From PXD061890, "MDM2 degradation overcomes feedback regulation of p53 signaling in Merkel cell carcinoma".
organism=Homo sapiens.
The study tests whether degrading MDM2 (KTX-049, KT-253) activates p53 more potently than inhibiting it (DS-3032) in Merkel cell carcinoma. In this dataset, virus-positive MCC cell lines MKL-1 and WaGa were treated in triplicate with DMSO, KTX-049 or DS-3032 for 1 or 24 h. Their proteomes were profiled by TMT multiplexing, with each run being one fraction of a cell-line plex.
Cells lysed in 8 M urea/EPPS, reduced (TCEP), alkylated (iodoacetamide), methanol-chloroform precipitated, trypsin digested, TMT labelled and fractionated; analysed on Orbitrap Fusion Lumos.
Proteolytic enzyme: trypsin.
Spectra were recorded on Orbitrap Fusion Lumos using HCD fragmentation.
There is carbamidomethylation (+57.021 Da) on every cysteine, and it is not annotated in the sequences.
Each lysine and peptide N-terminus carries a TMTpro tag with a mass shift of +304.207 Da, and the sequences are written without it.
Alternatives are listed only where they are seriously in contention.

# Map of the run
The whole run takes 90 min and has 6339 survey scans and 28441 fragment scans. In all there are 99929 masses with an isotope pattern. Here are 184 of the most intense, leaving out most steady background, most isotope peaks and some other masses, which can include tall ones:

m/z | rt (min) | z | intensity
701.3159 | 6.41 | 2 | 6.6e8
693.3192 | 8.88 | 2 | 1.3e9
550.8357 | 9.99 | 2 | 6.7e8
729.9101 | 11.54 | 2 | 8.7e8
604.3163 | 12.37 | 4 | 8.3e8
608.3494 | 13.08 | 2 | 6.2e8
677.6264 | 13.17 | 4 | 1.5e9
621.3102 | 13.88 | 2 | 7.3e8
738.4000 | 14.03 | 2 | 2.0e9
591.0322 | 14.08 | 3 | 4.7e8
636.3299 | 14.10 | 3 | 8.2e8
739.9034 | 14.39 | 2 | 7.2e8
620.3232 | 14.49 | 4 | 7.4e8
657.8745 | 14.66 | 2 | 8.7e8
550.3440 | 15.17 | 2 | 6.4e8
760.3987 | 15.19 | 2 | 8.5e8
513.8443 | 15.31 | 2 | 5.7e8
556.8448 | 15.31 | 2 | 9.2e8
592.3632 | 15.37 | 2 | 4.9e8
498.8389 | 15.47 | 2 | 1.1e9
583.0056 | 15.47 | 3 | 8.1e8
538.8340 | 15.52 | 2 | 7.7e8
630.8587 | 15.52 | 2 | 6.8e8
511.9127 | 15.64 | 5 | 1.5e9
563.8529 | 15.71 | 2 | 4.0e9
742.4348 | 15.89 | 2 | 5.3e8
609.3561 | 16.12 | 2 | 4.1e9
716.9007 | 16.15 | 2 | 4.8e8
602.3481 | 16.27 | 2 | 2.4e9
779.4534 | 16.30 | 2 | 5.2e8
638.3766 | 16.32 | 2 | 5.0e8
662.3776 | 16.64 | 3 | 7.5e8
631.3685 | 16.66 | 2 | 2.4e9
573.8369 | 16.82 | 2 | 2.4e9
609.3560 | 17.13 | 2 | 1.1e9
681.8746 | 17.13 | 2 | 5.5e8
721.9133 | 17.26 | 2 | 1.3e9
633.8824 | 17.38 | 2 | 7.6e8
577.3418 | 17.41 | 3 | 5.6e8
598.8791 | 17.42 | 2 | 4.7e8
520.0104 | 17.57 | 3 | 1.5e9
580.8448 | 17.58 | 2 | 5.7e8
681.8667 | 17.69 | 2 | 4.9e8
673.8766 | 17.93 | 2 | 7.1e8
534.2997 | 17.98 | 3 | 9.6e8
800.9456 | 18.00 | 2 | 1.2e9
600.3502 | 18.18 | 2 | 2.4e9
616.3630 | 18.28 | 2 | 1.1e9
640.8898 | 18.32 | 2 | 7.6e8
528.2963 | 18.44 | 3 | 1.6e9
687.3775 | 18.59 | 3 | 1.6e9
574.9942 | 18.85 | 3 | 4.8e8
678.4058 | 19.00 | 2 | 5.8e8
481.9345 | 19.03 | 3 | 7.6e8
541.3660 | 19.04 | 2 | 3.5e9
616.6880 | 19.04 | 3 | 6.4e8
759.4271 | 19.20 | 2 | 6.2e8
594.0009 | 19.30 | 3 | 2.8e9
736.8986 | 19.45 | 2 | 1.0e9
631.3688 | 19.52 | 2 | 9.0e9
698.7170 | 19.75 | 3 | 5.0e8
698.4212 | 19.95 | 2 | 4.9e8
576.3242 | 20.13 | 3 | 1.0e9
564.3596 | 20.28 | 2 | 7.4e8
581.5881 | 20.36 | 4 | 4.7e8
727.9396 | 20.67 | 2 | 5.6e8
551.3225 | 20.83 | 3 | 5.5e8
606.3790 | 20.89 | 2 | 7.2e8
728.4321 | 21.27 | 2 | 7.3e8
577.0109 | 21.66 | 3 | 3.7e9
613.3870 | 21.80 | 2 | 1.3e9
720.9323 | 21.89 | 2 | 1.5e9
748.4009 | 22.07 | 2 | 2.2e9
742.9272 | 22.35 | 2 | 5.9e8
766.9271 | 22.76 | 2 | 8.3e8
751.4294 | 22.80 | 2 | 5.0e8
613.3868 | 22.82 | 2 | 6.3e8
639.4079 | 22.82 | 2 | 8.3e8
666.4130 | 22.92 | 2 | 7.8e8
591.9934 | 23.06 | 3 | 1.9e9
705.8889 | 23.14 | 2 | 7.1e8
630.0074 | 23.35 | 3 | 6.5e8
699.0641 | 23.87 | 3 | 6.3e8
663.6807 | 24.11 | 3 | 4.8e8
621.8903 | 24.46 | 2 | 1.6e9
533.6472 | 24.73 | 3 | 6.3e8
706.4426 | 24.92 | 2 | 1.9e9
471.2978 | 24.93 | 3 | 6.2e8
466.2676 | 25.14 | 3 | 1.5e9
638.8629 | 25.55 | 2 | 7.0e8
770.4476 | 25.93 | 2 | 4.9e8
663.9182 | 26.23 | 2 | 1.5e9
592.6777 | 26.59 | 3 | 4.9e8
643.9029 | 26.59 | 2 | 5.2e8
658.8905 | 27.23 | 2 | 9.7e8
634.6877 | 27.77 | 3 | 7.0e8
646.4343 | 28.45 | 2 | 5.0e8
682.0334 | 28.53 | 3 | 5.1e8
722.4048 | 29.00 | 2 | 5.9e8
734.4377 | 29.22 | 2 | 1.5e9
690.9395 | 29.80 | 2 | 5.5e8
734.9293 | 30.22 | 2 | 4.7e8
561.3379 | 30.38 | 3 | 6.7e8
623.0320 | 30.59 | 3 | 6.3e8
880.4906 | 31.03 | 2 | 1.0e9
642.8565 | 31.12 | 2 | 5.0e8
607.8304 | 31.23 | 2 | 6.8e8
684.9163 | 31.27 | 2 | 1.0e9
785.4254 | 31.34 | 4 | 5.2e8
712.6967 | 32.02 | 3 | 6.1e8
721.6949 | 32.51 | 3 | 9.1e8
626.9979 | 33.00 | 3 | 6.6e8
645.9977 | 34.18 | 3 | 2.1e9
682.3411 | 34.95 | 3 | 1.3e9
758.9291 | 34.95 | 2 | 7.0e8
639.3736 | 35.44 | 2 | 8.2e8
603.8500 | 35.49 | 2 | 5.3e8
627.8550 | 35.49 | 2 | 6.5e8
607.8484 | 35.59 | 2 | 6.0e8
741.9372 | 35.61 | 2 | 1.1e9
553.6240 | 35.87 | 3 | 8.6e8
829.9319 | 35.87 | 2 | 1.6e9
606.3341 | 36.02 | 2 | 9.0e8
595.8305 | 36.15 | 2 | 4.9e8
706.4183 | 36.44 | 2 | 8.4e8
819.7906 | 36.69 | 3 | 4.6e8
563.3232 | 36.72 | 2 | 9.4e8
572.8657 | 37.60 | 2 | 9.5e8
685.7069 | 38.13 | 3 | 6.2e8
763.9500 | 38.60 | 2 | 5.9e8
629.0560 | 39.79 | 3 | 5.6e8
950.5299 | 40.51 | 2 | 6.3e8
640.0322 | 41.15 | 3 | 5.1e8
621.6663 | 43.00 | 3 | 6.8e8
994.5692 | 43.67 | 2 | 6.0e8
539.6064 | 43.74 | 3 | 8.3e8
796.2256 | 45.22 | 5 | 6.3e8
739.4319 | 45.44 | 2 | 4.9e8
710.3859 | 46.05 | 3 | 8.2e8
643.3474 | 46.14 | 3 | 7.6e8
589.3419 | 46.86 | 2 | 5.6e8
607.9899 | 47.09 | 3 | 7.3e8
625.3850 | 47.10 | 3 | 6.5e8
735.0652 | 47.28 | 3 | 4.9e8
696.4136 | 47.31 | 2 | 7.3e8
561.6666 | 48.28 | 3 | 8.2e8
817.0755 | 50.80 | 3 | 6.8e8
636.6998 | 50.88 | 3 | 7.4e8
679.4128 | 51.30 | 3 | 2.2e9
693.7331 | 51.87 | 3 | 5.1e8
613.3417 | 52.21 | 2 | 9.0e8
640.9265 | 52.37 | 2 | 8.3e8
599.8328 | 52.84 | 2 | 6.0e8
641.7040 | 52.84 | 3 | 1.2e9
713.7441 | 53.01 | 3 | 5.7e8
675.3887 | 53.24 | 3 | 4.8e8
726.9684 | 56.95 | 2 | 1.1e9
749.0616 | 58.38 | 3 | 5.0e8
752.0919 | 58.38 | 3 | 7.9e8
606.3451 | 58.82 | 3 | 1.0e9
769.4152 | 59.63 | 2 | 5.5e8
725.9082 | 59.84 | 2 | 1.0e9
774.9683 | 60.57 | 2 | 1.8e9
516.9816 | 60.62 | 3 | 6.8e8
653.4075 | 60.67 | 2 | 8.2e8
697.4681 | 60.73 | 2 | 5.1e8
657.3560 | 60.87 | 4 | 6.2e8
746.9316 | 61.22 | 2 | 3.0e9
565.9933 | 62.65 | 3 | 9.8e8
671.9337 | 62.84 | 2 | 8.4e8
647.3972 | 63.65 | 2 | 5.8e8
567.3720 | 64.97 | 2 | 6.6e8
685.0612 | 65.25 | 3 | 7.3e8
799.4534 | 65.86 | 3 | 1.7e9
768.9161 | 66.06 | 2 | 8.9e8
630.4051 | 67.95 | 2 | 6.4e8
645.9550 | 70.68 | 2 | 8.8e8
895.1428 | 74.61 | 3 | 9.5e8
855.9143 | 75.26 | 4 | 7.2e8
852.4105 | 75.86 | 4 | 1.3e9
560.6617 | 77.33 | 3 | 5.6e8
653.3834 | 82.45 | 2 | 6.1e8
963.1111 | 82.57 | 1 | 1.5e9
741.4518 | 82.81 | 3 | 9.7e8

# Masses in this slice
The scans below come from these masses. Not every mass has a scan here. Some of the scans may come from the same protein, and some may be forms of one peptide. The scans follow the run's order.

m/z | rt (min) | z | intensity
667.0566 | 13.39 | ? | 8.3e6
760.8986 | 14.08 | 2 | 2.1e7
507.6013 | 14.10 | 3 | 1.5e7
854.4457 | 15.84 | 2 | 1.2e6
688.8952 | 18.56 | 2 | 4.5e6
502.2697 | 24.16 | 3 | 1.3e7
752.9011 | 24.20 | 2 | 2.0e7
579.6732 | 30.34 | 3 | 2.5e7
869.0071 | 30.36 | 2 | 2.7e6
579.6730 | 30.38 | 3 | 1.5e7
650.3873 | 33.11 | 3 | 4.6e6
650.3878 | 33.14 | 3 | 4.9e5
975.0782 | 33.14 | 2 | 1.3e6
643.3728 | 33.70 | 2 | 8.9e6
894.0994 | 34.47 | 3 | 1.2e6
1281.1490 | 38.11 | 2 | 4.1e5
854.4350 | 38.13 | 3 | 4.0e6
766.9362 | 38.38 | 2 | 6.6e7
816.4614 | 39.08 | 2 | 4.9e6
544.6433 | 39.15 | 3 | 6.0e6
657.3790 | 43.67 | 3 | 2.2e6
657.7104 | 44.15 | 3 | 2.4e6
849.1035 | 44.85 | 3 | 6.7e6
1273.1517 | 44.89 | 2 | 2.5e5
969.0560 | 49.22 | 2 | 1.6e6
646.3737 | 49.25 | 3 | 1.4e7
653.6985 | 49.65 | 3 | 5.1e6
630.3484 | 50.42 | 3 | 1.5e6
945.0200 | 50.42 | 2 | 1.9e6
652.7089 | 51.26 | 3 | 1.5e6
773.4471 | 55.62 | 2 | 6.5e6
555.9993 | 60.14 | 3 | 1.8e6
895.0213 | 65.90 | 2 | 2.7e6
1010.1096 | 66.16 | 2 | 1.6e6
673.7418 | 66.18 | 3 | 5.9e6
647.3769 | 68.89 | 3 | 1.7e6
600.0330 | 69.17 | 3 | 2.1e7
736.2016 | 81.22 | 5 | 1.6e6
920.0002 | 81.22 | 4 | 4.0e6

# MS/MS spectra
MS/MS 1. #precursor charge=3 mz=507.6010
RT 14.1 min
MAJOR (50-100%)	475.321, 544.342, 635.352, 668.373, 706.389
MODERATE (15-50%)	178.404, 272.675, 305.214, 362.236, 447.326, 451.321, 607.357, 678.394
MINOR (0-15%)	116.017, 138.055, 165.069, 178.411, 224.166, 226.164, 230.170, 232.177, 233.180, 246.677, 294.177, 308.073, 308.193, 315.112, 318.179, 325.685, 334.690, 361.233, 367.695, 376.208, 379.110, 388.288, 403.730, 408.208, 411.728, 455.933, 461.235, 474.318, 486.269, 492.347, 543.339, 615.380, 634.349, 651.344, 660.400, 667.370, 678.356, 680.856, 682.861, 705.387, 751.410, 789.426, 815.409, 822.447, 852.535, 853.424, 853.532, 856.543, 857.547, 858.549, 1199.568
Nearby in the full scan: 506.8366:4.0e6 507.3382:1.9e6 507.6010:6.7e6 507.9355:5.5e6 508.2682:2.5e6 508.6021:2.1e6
Interpretation: GICAM[+15.9949]CGK (prob. 99%)
Source protein: Cysteine-rich PDZ-binding protein (CRIPT, Q9P021)
What each peak is: y1++ (226.164) | tag ion (305.214) | internal M[+15.9949]C (308.073) | y3++ (334.690) | b1 (362.236) | y4-CH4SO++ (376.208) | internal CAM[+15.9949] (379.110) | y4++ (408.208) | a2 (447.326) | y1 (451.321) | b2 (475.321) | p-CH4SO+++ (486.269) | a3 (607.357) | b3 (635.352) | y3-NH3 (651.344) | y3 (668.373) | a4 (678.394) | b4 (706.389) | y4-CH4SO (751.410) | b5-CH4SO (789.426) | y4 (815.409) | y5-CH4SO (822.447) | b5 (853.424)

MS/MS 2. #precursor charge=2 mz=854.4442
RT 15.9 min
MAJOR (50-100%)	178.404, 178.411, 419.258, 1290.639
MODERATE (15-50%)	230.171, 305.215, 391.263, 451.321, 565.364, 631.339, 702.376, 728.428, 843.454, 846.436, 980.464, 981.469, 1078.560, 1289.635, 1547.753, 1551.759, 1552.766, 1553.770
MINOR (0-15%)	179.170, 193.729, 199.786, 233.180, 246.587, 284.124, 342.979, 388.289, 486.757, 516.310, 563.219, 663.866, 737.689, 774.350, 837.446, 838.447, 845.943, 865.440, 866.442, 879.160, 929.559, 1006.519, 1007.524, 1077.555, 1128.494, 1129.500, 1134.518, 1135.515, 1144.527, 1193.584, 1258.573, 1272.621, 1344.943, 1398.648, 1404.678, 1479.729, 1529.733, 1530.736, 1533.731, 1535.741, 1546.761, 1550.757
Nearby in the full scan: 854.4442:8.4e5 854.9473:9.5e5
Interpretation: NPDAYDYNK (prob. 99%)
Source protein: tRNA endonuclease ANKZF1 (ANKZF1, Q9H8Y5)
What each peak is: internal PDA (284.124) | tag ion (305.215) | a1 (391.263) | b1 (419.258) | y1 (451.321) | b2 (516.310) | y2 (565.364) | b3 (631.339) | b4 (702.376) | y3 (728.428) | a5 (837.446) | a5 M+1 (838.447) | y4 (843.454) | b5 (865.440) | b6 (980.464) | y5 (1006.519) | y6 (1077.555) | y8-NH3 (1272.621) | y8 (1289.635)

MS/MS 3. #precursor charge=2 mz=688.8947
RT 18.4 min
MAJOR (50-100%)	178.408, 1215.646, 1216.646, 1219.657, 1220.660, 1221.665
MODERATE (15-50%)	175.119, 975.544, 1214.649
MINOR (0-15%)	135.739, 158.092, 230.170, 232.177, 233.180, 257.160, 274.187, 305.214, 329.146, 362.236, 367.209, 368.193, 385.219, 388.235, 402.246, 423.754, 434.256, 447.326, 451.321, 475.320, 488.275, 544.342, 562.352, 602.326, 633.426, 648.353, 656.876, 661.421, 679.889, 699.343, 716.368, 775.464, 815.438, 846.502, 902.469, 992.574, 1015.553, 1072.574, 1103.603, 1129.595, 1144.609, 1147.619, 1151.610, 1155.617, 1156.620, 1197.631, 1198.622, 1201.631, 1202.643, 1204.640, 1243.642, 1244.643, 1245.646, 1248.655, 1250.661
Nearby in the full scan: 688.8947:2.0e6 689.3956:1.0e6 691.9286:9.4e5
Interpretation: GISVNAEQVR (prob. 99%)
Source protein: HEAT repeat-containing protein 1 (HEATR1, Q9H583)
What each peak is: y1-NH3 (158.092) | y1 (175.119) | y2-NH3 (257.160) | y2 (274.187) | tag ion (305.214) | internal AEQ (329.146) | b1 (362.236) | y3-NH3 (385.219) | y3 (402.246) | a2 (447.326) | b2 (475.320) | b3-H2O (544.342) | b3 (562.352) | y5 (602.326) | a4 (633.426) | b4 (661.421) | p-H2O++ (679.889) | y6-NH3 (699.343) | y6 (716.368) | b5 (775.464) | y7 (815.438) | b6 (846.502) | y8 (902.469) | b7 (975.544) | y9 (1015.553) | b8 (1103.603)

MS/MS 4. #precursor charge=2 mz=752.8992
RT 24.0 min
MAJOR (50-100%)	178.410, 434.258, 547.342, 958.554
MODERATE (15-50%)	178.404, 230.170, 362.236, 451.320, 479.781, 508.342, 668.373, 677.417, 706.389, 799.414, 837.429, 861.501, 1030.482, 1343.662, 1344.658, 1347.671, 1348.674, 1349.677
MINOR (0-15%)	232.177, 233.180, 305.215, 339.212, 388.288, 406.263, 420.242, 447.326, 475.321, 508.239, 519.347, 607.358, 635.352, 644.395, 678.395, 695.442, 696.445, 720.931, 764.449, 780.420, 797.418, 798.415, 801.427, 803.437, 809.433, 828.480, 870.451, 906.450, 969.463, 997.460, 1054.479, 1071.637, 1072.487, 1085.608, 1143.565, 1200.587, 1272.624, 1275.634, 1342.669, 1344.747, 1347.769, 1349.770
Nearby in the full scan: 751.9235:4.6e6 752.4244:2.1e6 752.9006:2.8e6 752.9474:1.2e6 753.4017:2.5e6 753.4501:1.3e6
Relative to scan 1, the neutral mass is about 16.00 Da lighter. Recurring here: that scan's b1, b2, b3, b4, y1 and y3. Shifted by that mass: that scan's b5 to 837.429, y4 to 799.414.
Interpretation: GICAMCGK (prob. 99%)
Source protein: Cysteine-rich PDZ-binding protein (CRIPT, Q9P021)
What each peak is: tag ion (305.215) | b1 (362.236) | a2 (447.326) | y1 (451.320) | b2 (475.321) | y2 (508.342) | a3 (607.358) | b3 (635.352) | y3 (668.373) | a4 (678.395) | b4 (706.389) | y4 (799.414) | a5 (809.433) | b5 (837.429) | y5 (870.451) | a6 (969.463) | b6 (997.460) | y6 (1030.482) | b7 (1054.479) | y7 (1143.565)

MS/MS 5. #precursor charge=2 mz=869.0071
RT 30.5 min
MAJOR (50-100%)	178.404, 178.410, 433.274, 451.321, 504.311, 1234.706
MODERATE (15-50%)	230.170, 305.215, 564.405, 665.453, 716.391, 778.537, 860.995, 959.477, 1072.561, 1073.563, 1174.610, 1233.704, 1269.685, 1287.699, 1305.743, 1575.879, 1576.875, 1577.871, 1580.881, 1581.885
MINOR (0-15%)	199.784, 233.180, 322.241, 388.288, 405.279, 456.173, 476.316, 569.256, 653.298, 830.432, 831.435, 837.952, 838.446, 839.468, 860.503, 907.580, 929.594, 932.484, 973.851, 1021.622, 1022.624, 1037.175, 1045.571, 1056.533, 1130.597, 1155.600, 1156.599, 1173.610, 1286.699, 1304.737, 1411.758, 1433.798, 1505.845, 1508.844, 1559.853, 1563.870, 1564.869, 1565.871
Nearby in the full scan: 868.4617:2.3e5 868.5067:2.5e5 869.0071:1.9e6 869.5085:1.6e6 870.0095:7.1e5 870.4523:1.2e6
Interpretation: QAPDNEITIK (prob. 99%)
Source protein: Cell growth-regulating nucleolar protein (LYAR, Q9NX58)
What each peak is: tag ion (305.215) | a1 (405.279) | b1 (433.274) | y1 (451.321) | internal PDNE (456.173) | a2 (476.316) | b2 (504.311) | y2 (564.405) | internal PDNEI (569.256) | y3 (665.453) | b4 (716.391) | y4 (778.537) | b5 (830.432) | y5 (907.580) | b6 (959.477) | y6 (1021.622) | y6 M+1 (1022.624) | b7 (1072.561) | b8-H2O (1155.600) | b8 (1173.610) | y8 (1233.704) | b9 (1286.699) | y9 (1304.737)

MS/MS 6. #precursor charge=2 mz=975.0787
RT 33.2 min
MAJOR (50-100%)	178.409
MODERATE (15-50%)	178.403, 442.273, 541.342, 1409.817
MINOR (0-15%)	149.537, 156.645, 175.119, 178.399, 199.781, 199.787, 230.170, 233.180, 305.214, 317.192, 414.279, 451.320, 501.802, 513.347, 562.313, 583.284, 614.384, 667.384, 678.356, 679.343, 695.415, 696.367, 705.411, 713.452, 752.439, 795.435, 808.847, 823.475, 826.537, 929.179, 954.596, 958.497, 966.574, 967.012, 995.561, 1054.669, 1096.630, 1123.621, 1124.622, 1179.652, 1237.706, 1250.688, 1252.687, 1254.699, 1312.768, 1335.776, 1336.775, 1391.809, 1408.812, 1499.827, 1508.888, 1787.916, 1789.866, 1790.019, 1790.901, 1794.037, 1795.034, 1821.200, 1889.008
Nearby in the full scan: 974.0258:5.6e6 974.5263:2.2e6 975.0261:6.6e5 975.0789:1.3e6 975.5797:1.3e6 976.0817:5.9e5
Interpretation: HVPGGGSVQIVYK (prob. 99%)
Source protein: Microtubule-associated protein tau (MAPT, P10636)
What each peak is: tag ion (305.214) | a1 (414.279) | b1 (442.273) | y1 (451.320) | a2 (513.347) | b2 (541.342) | b9++ (562.313) | y2 (614.384) | b4 (695.415) | y3 (713.452) | b5 (752.439) | y4 (826.537) | y5 (954.596) | b8 (995.561) | b9 (1123.621) | y9-NH3 (1237.706) | b11 (1335.776) | y11 (1408.812)

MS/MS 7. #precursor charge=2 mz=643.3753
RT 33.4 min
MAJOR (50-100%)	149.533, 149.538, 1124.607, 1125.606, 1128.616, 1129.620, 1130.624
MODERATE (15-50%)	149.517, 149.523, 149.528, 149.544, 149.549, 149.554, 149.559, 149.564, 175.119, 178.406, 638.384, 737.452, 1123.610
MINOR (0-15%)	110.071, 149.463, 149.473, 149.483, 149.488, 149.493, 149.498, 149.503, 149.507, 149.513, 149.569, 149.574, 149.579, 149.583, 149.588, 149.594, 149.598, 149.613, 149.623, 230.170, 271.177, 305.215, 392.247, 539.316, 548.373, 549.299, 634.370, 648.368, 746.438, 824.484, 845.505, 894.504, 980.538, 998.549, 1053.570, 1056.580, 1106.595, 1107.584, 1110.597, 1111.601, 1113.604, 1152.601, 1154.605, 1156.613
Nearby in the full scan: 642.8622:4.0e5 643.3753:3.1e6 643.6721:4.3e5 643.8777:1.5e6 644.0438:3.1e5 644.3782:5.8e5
Interpretation: SFVVSSSLR (prob. 90%)
Source protein: Zinc finger protein 668 (ZNF668, Q96K58)
What each peak is: y1 (175.119) | y2-NH3 (271.177) | tag ion (305.215) | b1 (392.247) | b2 (539.316) | y5 (549.299) | p-H2O++ (634.370) | b3 (638.384) | y6 (648.368) | b4 (737.452) | b5 (824.484) | y8 (894.504) | b7-H2O (980.538) | b7 (998.549)

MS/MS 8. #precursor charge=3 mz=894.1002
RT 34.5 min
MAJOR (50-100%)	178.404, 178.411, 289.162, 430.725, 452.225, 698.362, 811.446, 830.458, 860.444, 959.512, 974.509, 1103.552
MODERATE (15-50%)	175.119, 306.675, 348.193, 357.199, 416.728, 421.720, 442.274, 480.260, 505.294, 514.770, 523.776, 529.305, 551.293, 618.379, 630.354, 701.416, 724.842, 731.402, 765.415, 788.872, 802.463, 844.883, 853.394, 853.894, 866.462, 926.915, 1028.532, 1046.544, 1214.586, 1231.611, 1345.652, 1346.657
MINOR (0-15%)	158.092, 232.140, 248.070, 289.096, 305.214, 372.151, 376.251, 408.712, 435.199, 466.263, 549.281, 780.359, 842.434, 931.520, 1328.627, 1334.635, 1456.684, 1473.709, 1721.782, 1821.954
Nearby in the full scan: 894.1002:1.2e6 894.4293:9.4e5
Interpretation: HSTTEVSCQNQEYLFVYGGR isolated at M+1 (prob. 99%)
Source protein: tRNA wybutosine-synthesizing protein 4 (LCMT2, O60294)
What each peak is: y1-NH3 (158.092) | y1 (175.119) | y2 (232.140) | internal SC (248.070) | internal CQ (289.096) | y3 (289.162) | tag ion (305.214) | b3-H2O++ (306.675) | b4-H2O++ (357.199) | internal NQE (372.151) | b5-H2O++ (421.720) | b5++ (430.725) | y4-NH3 (435.199) | b1 (442.274) | y4 (452.225) | b6++ (480.260) | b7-H2O++ (514.770) | b7++ (523.776) | b2 (529.305) | y5 (551.293) | b3 (630.354) | y6 (698.362) | b10++ (724.842) | b4 (731.402) | b11-NH3++ (780.359) | b11++ (788.872) | y7 (811.446) | b5-H2O (842.434) | b12-NH3++ (844.883) | b12++ (853.394) | b12++ M+1 (853.894) | b5 (860.444) | a6 (931.520) | b6 (959.512) | y8 (974.509) | b7-H2O (1028.532) | b7 (1046.544) | y9 (1103.552) | y10-NH3 (1214.586) | y10 (1231.611) | y11-NH3 (1328.627) | b9 (1334.635) | y11 (1345.652) | y11 M+1 (1346.657) | y12-NH3 (1456.684) | y12 (1473.709)

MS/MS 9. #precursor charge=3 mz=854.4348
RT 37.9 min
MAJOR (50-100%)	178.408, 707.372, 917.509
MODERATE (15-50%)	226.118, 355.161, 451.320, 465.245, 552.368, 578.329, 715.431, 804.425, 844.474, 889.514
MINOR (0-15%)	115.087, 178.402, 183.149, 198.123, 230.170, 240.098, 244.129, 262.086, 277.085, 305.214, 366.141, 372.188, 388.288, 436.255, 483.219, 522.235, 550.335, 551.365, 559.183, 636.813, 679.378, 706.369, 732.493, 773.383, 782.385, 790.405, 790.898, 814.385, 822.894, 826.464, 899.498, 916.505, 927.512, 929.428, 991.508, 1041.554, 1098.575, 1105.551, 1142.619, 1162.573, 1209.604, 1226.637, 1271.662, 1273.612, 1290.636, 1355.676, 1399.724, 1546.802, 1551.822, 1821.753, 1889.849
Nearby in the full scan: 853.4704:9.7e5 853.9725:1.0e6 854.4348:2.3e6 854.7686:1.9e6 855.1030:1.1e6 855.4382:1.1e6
Interpretation: CLEPLPQEQGNM[+15.9949]EYTK (prob. 99%)
Source protein: HEAT repeat-containing protein 1 (HEATR1, Q9H583)
What each peak is: internal PQ-CO (198.123) | internal PQ (226.118) | internal NM[+15.9949] (262.086) | internal M[+15.9949]E (277.085) | tag ion (305.214) | internal PQE (355.161) | internal PLPQ (436.255) | y1 (451.320) | b1 (465.245) | internal PQEQ (483.219) | a2 (550.335) | y2 (552.368) | b2 (578.329) | y8-H2O++ (636.813) | a3 (679.378) | b3 (707.372) | y3 (715.431) | y11-CH4SO++ (790.898) | b4 (804.425) | y11-NH3++ (814.385) | y11++ (822.894) | y4-H2O (826.464) | y4 (844.474) | a5 (889.514) | b5-H2O (899.498) | b5 (917.509) | y5-CH4SO (927.512) | y5 (991.508) | y6-CH4SO (1041.554) | y7-CH4SO (1098.575) | y6 (1105.551) | b7 (1142.619) | y7 (1162.573) | y8-CH4SO (1226.637) | b8 (1271.662) | y8-NH3 (1273.612) | y8 (1290.636) | y9-CH4SO (1355.676) | b9 (1399.724)

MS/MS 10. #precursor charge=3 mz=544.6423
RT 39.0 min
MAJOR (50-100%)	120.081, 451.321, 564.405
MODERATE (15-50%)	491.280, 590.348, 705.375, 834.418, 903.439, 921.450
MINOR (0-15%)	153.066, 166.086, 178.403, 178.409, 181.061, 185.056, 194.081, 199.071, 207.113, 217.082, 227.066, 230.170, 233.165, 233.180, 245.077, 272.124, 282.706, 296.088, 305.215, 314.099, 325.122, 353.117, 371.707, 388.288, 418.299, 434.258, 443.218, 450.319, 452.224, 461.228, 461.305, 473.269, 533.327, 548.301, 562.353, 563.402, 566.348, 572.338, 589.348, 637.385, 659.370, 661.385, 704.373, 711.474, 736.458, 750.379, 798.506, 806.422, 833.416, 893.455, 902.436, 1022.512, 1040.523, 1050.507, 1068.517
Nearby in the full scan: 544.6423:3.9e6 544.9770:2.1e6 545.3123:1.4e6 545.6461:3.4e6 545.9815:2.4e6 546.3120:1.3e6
Interpretation: EGVDESFIK (prob. 99%)
Source protein: HEAT repeat-containing protein 1 (HEATR1, Q9H583)
What each peak is: F immonium (120.081) | internal ES-H2O (199.071) | internal ES (217.082) | internal DE-H2O (227.066) | internal DE (245.077) | internal GVD (272.124) | y2++ (282.706) | tag ion (305.215) | b1 (434.258) | y1 (451.321) | b2-H2O (473.269) | b2 (491.280) | a3 (562.353) | y2 (564.405) | b3-H2O (572.338) | b3 (590.348) | b4 (705.375) | y3 (711.474) | y4 (798.506) | a5 (806.422) | b5 (834.418) | a6 (893.455) | b6-H2O (903.439) | b6 (921.450) | a7 (1040.523) | b7-H2O (1050.507) | b7 (1068.517)

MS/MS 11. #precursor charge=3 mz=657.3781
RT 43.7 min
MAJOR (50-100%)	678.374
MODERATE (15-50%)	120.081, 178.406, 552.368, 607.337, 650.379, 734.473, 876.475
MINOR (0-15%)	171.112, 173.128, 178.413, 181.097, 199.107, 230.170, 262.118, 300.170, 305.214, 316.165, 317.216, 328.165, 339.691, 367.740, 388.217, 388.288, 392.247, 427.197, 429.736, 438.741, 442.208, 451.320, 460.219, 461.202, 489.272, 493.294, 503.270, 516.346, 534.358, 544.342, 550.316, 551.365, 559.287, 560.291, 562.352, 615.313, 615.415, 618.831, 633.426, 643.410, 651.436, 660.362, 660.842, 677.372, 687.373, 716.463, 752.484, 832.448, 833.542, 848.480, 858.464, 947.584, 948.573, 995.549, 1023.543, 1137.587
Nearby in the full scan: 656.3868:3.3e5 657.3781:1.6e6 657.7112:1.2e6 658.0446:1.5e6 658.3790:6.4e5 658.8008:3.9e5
Interpretation: unassigned

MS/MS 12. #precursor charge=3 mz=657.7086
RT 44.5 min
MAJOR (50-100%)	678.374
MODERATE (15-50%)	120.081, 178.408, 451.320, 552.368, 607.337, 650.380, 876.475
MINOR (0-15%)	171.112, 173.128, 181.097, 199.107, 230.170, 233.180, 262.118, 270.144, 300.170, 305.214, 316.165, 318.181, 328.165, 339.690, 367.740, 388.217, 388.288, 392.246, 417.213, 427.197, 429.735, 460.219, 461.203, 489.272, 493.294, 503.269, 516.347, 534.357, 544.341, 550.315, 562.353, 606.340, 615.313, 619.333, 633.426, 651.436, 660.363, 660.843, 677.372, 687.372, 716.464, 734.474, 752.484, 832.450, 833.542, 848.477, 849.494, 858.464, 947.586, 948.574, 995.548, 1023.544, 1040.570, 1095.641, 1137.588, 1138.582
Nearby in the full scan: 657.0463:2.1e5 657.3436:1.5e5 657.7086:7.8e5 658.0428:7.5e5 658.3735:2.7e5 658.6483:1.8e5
Interpretation: STGGAPTFN[-17.0265]VTVTK (prob. 70%)
Source protein: Profilin-1 (PFN1, P07737), if the peptide is right
What each peak is: F immonium (120.081) | internal PT-CO (171.112) | internal PT-H2O (181.097) | internal PT (199.107) | internal APT (270.144) | tag ion (305.214) | y4-H2O++ (367.740) | b1 (392.246) | internal APTF (417.213) | y1 (451.320) | b2 (493.294) | y2-H2O (534.357) | b3 (550.315) | y2 (552.368) | b4 (607.337) | y3-H2O (633.426) | a5 (650.380) | y3 (651.436) | b5-H2O (660.363) | b5 (678.374) | y4-H2O (734.474) | y4 (752.484) | y5-H2O (833.542) | a7 (848.477) | b7-H2O (858.464) | b7 (876.475) | y6 (948.574) | a8 (995.548) | b8 (1023.544) | y7 (1095.641)

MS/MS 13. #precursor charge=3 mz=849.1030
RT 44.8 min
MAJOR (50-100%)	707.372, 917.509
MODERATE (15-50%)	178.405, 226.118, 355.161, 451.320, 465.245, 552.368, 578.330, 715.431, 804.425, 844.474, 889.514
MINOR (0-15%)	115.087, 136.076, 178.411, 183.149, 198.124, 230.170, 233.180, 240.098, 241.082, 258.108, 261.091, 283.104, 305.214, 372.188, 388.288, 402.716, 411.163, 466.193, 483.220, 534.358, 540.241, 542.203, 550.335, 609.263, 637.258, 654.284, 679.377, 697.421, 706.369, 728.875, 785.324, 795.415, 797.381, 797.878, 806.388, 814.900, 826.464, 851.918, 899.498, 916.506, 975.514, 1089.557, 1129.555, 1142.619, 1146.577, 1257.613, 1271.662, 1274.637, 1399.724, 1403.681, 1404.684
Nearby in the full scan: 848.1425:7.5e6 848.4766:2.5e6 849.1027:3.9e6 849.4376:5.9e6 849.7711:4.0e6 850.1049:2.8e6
Against scan 9, the neutral mass is about 16.00 Da lighter. Shared peaks include that scan's b5, b7, b8, b9, y1, y2, y3 and y4. Shifted by that mass, divided by the ion's charge: that scan's y5 to 975.514, y6 to 1089.557, y7 to 1146.577, y8 to 1274.637, y11++ to 814.900.
Interpretation: CLEPLPQEQGNMEYTK (prob. 99%)
Source protein: HEAT repeat-containing protein 1 (HEATR1, Q9H583)
What each peak is: Y immonium (136.076) | internal PQ-CO (198.124) | internal PQ (226.118) | internal QE-H2O (240.098) | internal QE (258.108) | internal ME (261.091) | tag ion (305.214) | internal PQE (355.161) | y1 (451.320) | b1 (465.245) | internal PQEQ (483.220) | y2-H2O (534.358) | internal PQEQG (540.241) | a2 (550.335) | y2 (552.368) | b2 (578.330) | internal PQEQGN (654.284) | a3 (679.377) | y3-H2O (697.421) | b3 (707.372) | y3 (715.431) | b4 (804.425) | y11-NH3++ (806.388) | y11++ (814.900) | y4-H2O (826.464) | y4 (844.474) | a5 (889.514) | b5-H2O (899.498) | b5 (917.509) | y5 (975.514) | y6 (1089.557) | y7-NH3 (1129.555) | b7 (1142.619) | y7 (1146.577) | y8-NH3 (1257.613) | b8 (1271.662) | y8 (1274.637) | b9 (1399.724) | y9 (1403.681) | y9 M+1 (1404.684)

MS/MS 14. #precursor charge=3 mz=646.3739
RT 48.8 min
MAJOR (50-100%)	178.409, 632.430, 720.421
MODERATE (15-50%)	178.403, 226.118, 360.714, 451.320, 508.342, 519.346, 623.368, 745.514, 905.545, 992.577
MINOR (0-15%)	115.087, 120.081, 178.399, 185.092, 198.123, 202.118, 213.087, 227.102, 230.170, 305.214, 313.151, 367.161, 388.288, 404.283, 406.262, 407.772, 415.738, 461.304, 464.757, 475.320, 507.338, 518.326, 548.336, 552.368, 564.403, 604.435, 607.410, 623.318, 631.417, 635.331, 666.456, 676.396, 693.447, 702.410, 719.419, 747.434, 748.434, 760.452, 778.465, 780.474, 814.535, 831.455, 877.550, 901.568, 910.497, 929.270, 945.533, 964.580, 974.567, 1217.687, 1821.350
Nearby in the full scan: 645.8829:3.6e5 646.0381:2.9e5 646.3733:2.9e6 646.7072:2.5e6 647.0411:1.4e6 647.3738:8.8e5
Interpretation: TLLLCSPQPDGK (prob. 99%)
Source protein: tRNA-splicing endonuclease subunit Sen34 (TSEN34, Q9BSV6)
What each peak is: internal SP (185.092) | internal PQ-CO (198.123) | internal PD (213.087) | internal PQ (226.118) | tag ion (305.214) | internal SPQ (313.151) | y4++ (360.714) | b1 (406.262) | y5-H2O++ (415.738) | y1 (451.320) | y6-NH3++ (464.757) | y2 (508.342) | b2 (519.346) | a3 (604.435) | y3 (623.368) | b3 (632.430) | y4-H2O (702.410) | y4 (720.421) | b4 (745.514) | y5-NH3 (831.455) | a5 (877.550) | b5 (905.545) | y6 (945.533) | a6 (964.580) | b6-H2O (974.567) | b6 (992.577) | b8 (1217.687)

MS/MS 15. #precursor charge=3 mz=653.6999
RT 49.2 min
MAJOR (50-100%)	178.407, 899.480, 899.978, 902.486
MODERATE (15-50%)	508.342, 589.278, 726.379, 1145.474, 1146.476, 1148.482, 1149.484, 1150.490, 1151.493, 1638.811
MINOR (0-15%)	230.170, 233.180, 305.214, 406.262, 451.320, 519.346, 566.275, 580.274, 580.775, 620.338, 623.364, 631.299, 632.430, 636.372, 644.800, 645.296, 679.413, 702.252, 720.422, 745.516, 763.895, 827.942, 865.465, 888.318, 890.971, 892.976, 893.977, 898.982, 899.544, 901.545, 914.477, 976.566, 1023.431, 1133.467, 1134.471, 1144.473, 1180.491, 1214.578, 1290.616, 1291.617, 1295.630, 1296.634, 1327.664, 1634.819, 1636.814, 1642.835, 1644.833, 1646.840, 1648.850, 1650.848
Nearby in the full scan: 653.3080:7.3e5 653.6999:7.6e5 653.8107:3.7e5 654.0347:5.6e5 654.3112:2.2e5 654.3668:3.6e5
Interpretation: no peptide assigned

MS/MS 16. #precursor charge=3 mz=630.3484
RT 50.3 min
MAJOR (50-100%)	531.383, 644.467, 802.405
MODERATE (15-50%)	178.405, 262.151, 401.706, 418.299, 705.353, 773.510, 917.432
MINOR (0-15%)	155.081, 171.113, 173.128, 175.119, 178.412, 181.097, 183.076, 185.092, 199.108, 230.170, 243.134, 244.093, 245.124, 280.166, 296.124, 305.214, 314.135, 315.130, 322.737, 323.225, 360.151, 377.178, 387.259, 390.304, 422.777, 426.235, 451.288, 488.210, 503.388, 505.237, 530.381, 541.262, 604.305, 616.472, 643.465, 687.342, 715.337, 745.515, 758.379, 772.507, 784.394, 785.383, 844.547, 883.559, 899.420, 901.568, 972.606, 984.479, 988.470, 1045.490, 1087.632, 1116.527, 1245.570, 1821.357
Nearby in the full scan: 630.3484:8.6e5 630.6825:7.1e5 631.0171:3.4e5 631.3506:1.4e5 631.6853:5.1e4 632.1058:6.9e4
Interpretation: LLLEAGADPTVQDSR (prob. 99%)
Source protein: tRNA endonuclease ANKZF1 (ANKZF1, Q9H8Y5)
What each peak is: internal PT-CO (171.113) | y1 (175.119) | internal PT-H2O (181.097) | internal PT (199.108) | internal LE (243.134) | internal QD (244.093) | y2-NH3 (245.124) | y2 (262.151) | internal DPT-H2O (296.124) | tag ion (305.214) | internal DPT (314.135) | internal AGAD (315.130) | y3-NH3 (360.151) | y3 (377.178) | a1 (390.304) | y7++ (401.706) | b1 (418.299) | internal PTVQ (426.235) | y4-NH3 (488.210) | a2 (503.388) | y4 (505.237) | b2 (531.383) | internal PTVQD (541.262) | y5 (604.305) | a3 (616.472) | b3 (644.467) | y6-H2O (687.342) | y6 (705.353) | a4 (745.515) | b4 (773.510) | y7-H2O (784.394) | y7-NH3 (785.383) | y7 (802.405) | b5 (844.547) | b6-H2O (883.559) | y8-H2O (899.420) | b6 (901.568) | y8 (917.432) | b7 (972.606) | y9 (988.470) | y10 (1045.490) | b8 (1087.632) | y11 (1116.527) | y12 (1245.570)

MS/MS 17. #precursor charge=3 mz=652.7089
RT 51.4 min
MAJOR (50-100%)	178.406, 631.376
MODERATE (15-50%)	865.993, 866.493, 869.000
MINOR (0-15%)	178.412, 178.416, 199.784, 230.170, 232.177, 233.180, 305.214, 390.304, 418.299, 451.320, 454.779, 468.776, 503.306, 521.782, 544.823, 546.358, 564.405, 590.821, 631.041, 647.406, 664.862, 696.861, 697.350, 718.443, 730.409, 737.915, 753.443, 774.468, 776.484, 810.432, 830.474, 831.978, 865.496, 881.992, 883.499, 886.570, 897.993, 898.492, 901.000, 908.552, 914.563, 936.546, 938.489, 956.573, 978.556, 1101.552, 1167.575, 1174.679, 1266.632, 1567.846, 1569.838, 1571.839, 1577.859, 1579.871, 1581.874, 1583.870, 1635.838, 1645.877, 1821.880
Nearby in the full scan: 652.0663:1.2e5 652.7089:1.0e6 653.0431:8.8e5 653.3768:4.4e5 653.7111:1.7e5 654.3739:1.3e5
Interpretation: LQTAPVPM[+15.9949]PDLK plus a sodium ion in place of a proton (+21.982 Da), site not determined (prob. 40%)
Source protein: Microtubule-associated protein tau (MAPT, P10636), if the peptide is right
What each peak is: tag ion (305.214) | a1 (390.304) | b1 (418.299) | y1 (451.320) | y6++ (521.782) | b2 (546.358) | y2 (564.405) | p-CH4SO+++ (631.376) | b3 (647.406) | b4 (718.443) | a6 (886.570) | b6 (914.563) | p++ (978.556) | y8-CH4SO (1174.679)

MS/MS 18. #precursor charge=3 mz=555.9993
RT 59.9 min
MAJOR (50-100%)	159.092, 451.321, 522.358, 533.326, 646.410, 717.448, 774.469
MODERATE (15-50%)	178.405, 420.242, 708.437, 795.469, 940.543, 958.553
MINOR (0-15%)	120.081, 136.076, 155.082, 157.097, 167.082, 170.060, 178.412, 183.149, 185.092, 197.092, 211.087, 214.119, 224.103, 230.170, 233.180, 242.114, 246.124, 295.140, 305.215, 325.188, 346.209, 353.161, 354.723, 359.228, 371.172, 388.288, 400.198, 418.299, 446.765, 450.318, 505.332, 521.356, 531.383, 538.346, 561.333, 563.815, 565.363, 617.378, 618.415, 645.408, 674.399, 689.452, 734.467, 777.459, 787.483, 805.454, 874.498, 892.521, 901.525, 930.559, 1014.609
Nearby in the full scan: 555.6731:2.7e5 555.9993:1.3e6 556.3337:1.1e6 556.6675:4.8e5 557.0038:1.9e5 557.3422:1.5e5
Interpretation: DLLAGPSWAK (prob. 99%)
Source protein: tRNA endonuclease ANKZF1 (ANKZF1, Q9H8Y5)
What each peak is: internal GP (155.082) | internal PS-CO (157.097) | W immonium (159.092) | internal PS-H2O (167.082) | internal PS (185.092) | internal GPS-H2O (224.103) | internal GPS (242.114) | tag ion (305.215) | y3-NH3++ (346.209) | internal PSW-H2O (353.161) | y3++ (354.723) | internal PSW (371.172) | b1 (420.242) | y5++ (446.765) | y1 (451.321) | a2 (505.332) | y2 (522.358) | b2 (533.326) | a3 (618.415) | b3 (646.410) | a4 (689.452) | y3 (708.437) | b4 (717.448) | b5 (774.469) | y4-H2O (777.459) | y4 (795.469) | y5 (892.521) | a7 (930.559) | b7-H2O (940.543) | b7 (958.553)

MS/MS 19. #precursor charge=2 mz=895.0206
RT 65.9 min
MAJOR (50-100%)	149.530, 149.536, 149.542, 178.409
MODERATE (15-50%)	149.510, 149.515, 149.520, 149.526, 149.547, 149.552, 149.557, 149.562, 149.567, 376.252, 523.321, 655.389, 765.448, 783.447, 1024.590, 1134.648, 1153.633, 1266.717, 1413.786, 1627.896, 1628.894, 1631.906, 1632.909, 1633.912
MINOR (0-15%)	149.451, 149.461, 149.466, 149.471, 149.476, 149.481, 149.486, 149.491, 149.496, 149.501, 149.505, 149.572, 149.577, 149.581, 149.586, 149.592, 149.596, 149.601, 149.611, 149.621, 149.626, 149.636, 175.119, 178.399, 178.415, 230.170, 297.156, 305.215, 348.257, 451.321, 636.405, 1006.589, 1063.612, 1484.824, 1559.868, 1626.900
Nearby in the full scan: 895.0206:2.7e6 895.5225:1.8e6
Interpretation: AFLEQIGAPQAALR (prob. 99%)
Source protein: tRNA wybutosine-synthesizing protein 4 (LCMT2, O60294)
What each peak is: y1 (175.119) | internal APQ (297.156) | tag ion (305.215) | a1 (348.257) | b1 (376.252) | b2 (523.321) | b3 (636.405) | y6 (655.389) | b4 (765.448) | y8 (783.447) | b6 (1006.589) | y10 (1024.590) | b7 (1063.612) | b8 (1134.648) | y11 (1153.633) | y12 (1266.717) | y13 (1413.786)

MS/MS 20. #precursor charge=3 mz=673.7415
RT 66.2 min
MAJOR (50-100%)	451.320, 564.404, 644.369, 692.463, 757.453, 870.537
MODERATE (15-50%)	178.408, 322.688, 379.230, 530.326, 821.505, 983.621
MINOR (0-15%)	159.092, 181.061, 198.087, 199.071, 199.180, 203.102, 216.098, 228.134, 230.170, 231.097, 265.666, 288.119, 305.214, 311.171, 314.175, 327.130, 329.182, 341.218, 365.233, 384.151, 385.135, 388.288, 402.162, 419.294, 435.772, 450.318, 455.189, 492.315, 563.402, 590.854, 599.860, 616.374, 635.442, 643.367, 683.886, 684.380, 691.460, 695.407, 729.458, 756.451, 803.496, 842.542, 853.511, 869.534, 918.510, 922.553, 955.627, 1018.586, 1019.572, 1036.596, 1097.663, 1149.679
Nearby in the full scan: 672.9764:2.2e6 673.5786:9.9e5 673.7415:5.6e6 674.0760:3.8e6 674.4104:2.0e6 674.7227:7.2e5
Interpretation: PQNLLINTEGAIK (prob. 99%)
Source protein: Cyclin-dependent kinase 2 (CDK2, P24941)
What each peak is: internal NT-H2O (198.087) | internal TE-CO (203.102) | internal NT (216.098) | internal NL (228.134) | internal TE (231.097) | internal TEG (288.119) | tag ion (305.214) | internal INT-H2O (311.171) | internal INT (329.182) | internal NLL (341.218) | internal NTEG (402.162) | y1 (451.320) | b2 (530.326) | y2 (564.404) | a3 (616.374) | y3 (635.442) | b3 (644.369) | y4 (692.463) | a4 (729.458) | b4 (757.453) | y5-H2O (803.496) | y5 (821.505) | a5 (842.542) | b5-NH3 (853.511) | b5 (870.537) | y6 (922.553) | a6 (955.627) | b6 (983.621) | y7-H2O (1018.586) | y7-NH3 (1019.572) | y7 (1036.596) | b7 (1097.663) | y8 (1149.679)

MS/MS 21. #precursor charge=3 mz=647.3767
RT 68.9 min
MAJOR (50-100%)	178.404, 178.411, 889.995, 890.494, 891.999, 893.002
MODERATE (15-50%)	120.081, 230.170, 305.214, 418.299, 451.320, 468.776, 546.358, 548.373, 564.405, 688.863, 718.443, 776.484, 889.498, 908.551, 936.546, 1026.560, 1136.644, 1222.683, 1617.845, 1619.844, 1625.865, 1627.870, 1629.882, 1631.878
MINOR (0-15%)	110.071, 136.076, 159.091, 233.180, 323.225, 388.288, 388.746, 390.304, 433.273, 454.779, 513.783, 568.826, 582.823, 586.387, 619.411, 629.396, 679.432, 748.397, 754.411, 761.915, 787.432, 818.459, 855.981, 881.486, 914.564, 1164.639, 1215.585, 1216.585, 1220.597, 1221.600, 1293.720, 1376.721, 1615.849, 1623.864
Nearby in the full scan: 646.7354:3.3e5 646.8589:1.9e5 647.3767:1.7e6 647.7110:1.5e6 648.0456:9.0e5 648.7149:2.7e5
Interpretation: unassigned

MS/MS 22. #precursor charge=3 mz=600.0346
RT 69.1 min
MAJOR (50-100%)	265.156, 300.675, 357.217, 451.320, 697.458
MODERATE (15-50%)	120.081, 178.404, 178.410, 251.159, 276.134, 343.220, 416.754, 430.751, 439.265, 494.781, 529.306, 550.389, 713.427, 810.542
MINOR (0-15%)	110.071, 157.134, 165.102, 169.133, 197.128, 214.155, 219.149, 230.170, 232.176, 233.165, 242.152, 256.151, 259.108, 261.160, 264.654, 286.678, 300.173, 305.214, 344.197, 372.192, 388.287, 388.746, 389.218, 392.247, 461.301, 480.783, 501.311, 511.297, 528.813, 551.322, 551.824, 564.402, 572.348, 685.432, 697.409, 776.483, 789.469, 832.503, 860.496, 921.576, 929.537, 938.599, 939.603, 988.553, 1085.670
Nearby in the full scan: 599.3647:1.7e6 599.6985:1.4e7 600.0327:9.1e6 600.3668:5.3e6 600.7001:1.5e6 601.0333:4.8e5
Interpretation: SHAIFQIFVK (prob. 99%)
Source protein: Kinesin-like protein KIF18B (KIF18B, Q86Y91)
What each peak is: H immonium (110.071) | F immonium (120.081) | internal QI-CO (214.155) | internal IF-CO (233.165) | internal QI (242.152) | b2-H2O++ (256.151) | internal IF (261.160) | b2++ (265.156) | internal FQ (276.134) | b3++ (300.675) | tag ion (305.214) | b4++ (357.217) | internal IFQ (389.218) | b1 (392.247) | b5++ (430.751) | y1 (451.320) | b6++ (494.781) | a2 (501.311) | b2-H2O (511.297) | b2 (529.306) | y2 (550.389) | b7++ (551.322) | b7++ M+1 (551.824) | a3 (572.348) | a4 (685.432) | y3 (697.458) | b4 (713.427) | y4 (810.542) | a5 (832.503) | b5 (860.496) | y5-NH3 (921.576) | y5 (938.599) | y5 M+1 (939.603) | b6 (988.553) | y6 (1085.670)

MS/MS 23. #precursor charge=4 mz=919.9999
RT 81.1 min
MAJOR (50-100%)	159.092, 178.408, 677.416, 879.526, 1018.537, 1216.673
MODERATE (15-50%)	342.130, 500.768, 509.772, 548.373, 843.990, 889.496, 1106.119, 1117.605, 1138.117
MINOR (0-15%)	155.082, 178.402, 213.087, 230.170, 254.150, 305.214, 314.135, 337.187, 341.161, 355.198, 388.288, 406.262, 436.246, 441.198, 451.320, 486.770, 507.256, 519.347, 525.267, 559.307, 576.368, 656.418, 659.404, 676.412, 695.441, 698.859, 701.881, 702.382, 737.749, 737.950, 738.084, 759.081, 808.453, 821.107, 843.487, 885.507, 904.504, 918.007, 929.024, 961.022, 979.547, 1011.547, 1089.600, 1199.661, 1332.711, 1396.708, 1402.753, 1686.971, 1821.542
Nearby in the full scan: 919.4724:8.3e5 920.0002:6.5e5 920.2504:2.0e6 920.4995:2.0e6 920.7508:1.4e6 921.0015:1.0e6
Interpretation: TLGTPDEVVWPGVTSM[+15.9949]PDYKPSFPK (prob. 99%)
Source protein: Cyclin-dependent kinase 2 (CDK2, P24941)
What each peak is: internal PG (155.082) | W immonium (159.092) | internal PD (213.087) | internal PGV (254.150) | tag ion (305.214) | internal TPD (314.135) | internal WPG (341.161) | internal PDE (342.130) | internal PGVT (355.198) | b1 (406.262) | internal PDEV (441.198) | y1 (451.320) | b2 (519.347) | y2 (548.373) | b3 (576.368) | y6++ (656.418) | b4-H2O (659.404) | b4 (677.416) | y3 (695.441) | y7++ (737.950) | y15+++ (759.081) | internal PDYK (808.453) | y16+++ (821.107) | y9++ (843.990) | y5 (879.526) | b6 (889.496) | y11-CH4SO++ (929.024) | y11++ (961.022) | y12-CH4SO++ (979.547) | y12++ (1011.547) | b7 (1018.537) | y14++ (1089.600) | y15-CH4SO++ (1106.119) | b8 (1117.605) | y15++ (1138.117) | b9 (1216.673) | b10 (1402.753) | y9 (1686.971)

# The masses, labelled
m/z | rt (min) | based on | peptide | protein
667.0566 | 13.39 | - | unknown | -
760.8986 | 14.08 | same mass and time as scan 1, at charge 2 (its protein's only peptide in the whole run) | GICAM[+15.9949]CGK | CRIPT (rests on one peptide)
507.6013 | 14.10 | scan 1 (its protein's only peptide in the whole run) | GICAM[+15.9949]CGK | CRIPT (rests on one peptide)
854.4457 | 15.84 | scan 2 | NPDAYDYNK | ANKZF1
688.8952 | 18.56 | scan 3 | GISVNAEQVR | HEATR1
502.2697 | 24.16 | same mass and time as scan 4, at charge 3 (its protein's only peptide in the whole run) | GICAMCGK | CRIPT (rests on one peptide)
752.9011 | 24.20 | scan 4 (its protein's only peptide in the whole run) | GICAMCGK | CRIPT (rests on one peptide)
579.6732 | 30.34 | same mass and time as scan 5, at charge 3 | QAPDNEITIK | LYAR
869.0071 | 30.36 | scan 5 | QAPDNEITIK | LYAR
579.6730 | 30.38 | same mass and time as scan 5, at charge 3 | QAPDNEITIK | LYAR
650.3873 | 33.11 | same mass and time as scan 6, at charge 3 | HVPGGGSVQIVYK | MAPT
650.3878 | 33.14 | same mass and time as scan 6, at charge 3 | HVPGGGSVQIVYK | MAPT
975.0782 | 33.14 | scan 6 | HVPGGGSVQIVYK | MAPT
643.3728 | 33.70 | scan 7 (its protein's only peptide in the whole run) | SFVVSSSLR | ZNF668 (rests on one peptide)
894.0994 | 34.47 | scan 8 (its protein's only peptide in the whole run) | HSTTEVSCQNQEYLFVYGGR isolated at M+1 | LCMT2 (rests on one peptide)
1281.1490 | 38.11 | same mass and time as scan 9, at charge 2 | CLEPLPQEQGNM[+15.9949]EYTK | HEATR1
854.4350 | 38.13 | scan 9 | CLEPLPQEQGNM[+15.9949]EYTK | HEATR1
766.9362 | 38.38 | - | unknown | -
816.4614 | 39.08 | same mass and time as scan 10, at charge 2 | EGVDESFIK | HEATR1
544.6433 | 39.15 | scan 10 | EGVDESFIK | HEATR1
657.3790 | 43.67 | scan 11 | unknown | -
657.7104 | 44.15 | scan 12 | STGGAPTFN[-17.0265]VTVTK (uncertain) | PFN1, if the peptide is right
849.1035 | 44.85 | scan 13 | CLEPLPQEQGNMEYTK | HEATR1
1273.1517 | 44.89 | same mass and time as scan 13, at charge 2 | CLEPLPQEQGNMEYTK | HEATR1
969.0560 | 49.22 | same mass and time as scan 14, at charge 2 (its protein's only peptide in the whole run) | TLLLCSPQPDGK | TSEN34 (rests on one peptide)
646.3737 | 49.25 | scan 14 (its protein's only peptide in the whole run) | TLLLCSPQPDGK | TSEN34 (rests on one peptide)
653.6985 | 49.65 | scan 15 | unknown | -
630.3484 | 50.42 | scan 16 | LLLEAGADPTVQDSR | ANKZF1
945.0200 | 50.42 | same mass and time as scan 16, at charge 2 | LLLEAGADPTVQDSR | ANKZF1
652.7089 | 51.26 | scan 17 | LQTAPVPM[+15.9949]PDLK and a sodium ion in place of a proton (+21.982 Da), position not fixed by the fragments (only a guess) | MAPT, if the peptide is right
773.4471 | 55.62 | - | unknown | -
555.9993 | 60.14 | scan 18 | DLLAGPSWAK | ANKZF1
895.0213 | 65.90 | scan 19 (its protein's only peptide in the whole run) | AFLEQIGAPQAALR | LCMT2 (rests on one peptide)
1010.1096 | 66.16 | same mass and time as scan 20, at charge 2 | PQNLLINTEGAIK | CDK2
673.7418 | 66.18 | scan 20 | PQNLLINTEGAIK | CDK2
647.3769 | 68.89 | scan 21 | unknown | -
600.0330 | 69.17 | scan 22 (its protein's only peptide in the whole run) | SHAIFQIFVK | KIF18B (rests on one peptide)
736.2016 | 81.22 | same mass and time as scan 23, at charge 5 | TLGTPDEVVWPGVTSM[+15.9949]PDYKPSFPK | CDK2
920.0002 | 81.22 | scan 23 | TLGTPDEVVWPGVTSM[+15.9949]PDYKPSFPK | CDK2

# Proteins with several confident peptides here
- Scans 2, 16 and 18: 3 peptides of tRNA endonuclease ANKZF1 (ANKZF1, Q9H8Y5). These scans cover residues 277-286, 553-567 and 591-599 of its 726 residues.
- Scans 3, 9, 10 and 13: 3 peptides of HEAT repeat-containing protein 1 (HEATR1, Q9H583). These scans cover residues 511-519, 1153-1162 and 1237-1252 of its 2144 residues.
- Scans 8 and 19: 2 peptides of tRNA wybutosine-synthesizing protein 4 (LCMT2, O60294). These scans cover residues 69-82 and 482-501 of its 686 residues.
- Scans 20 and 23: 2 peptides of Cyclin-dependent kinase 2 (CDK2, P24941). These scans cover residues 130-142 and 218-242 of its 298 residues.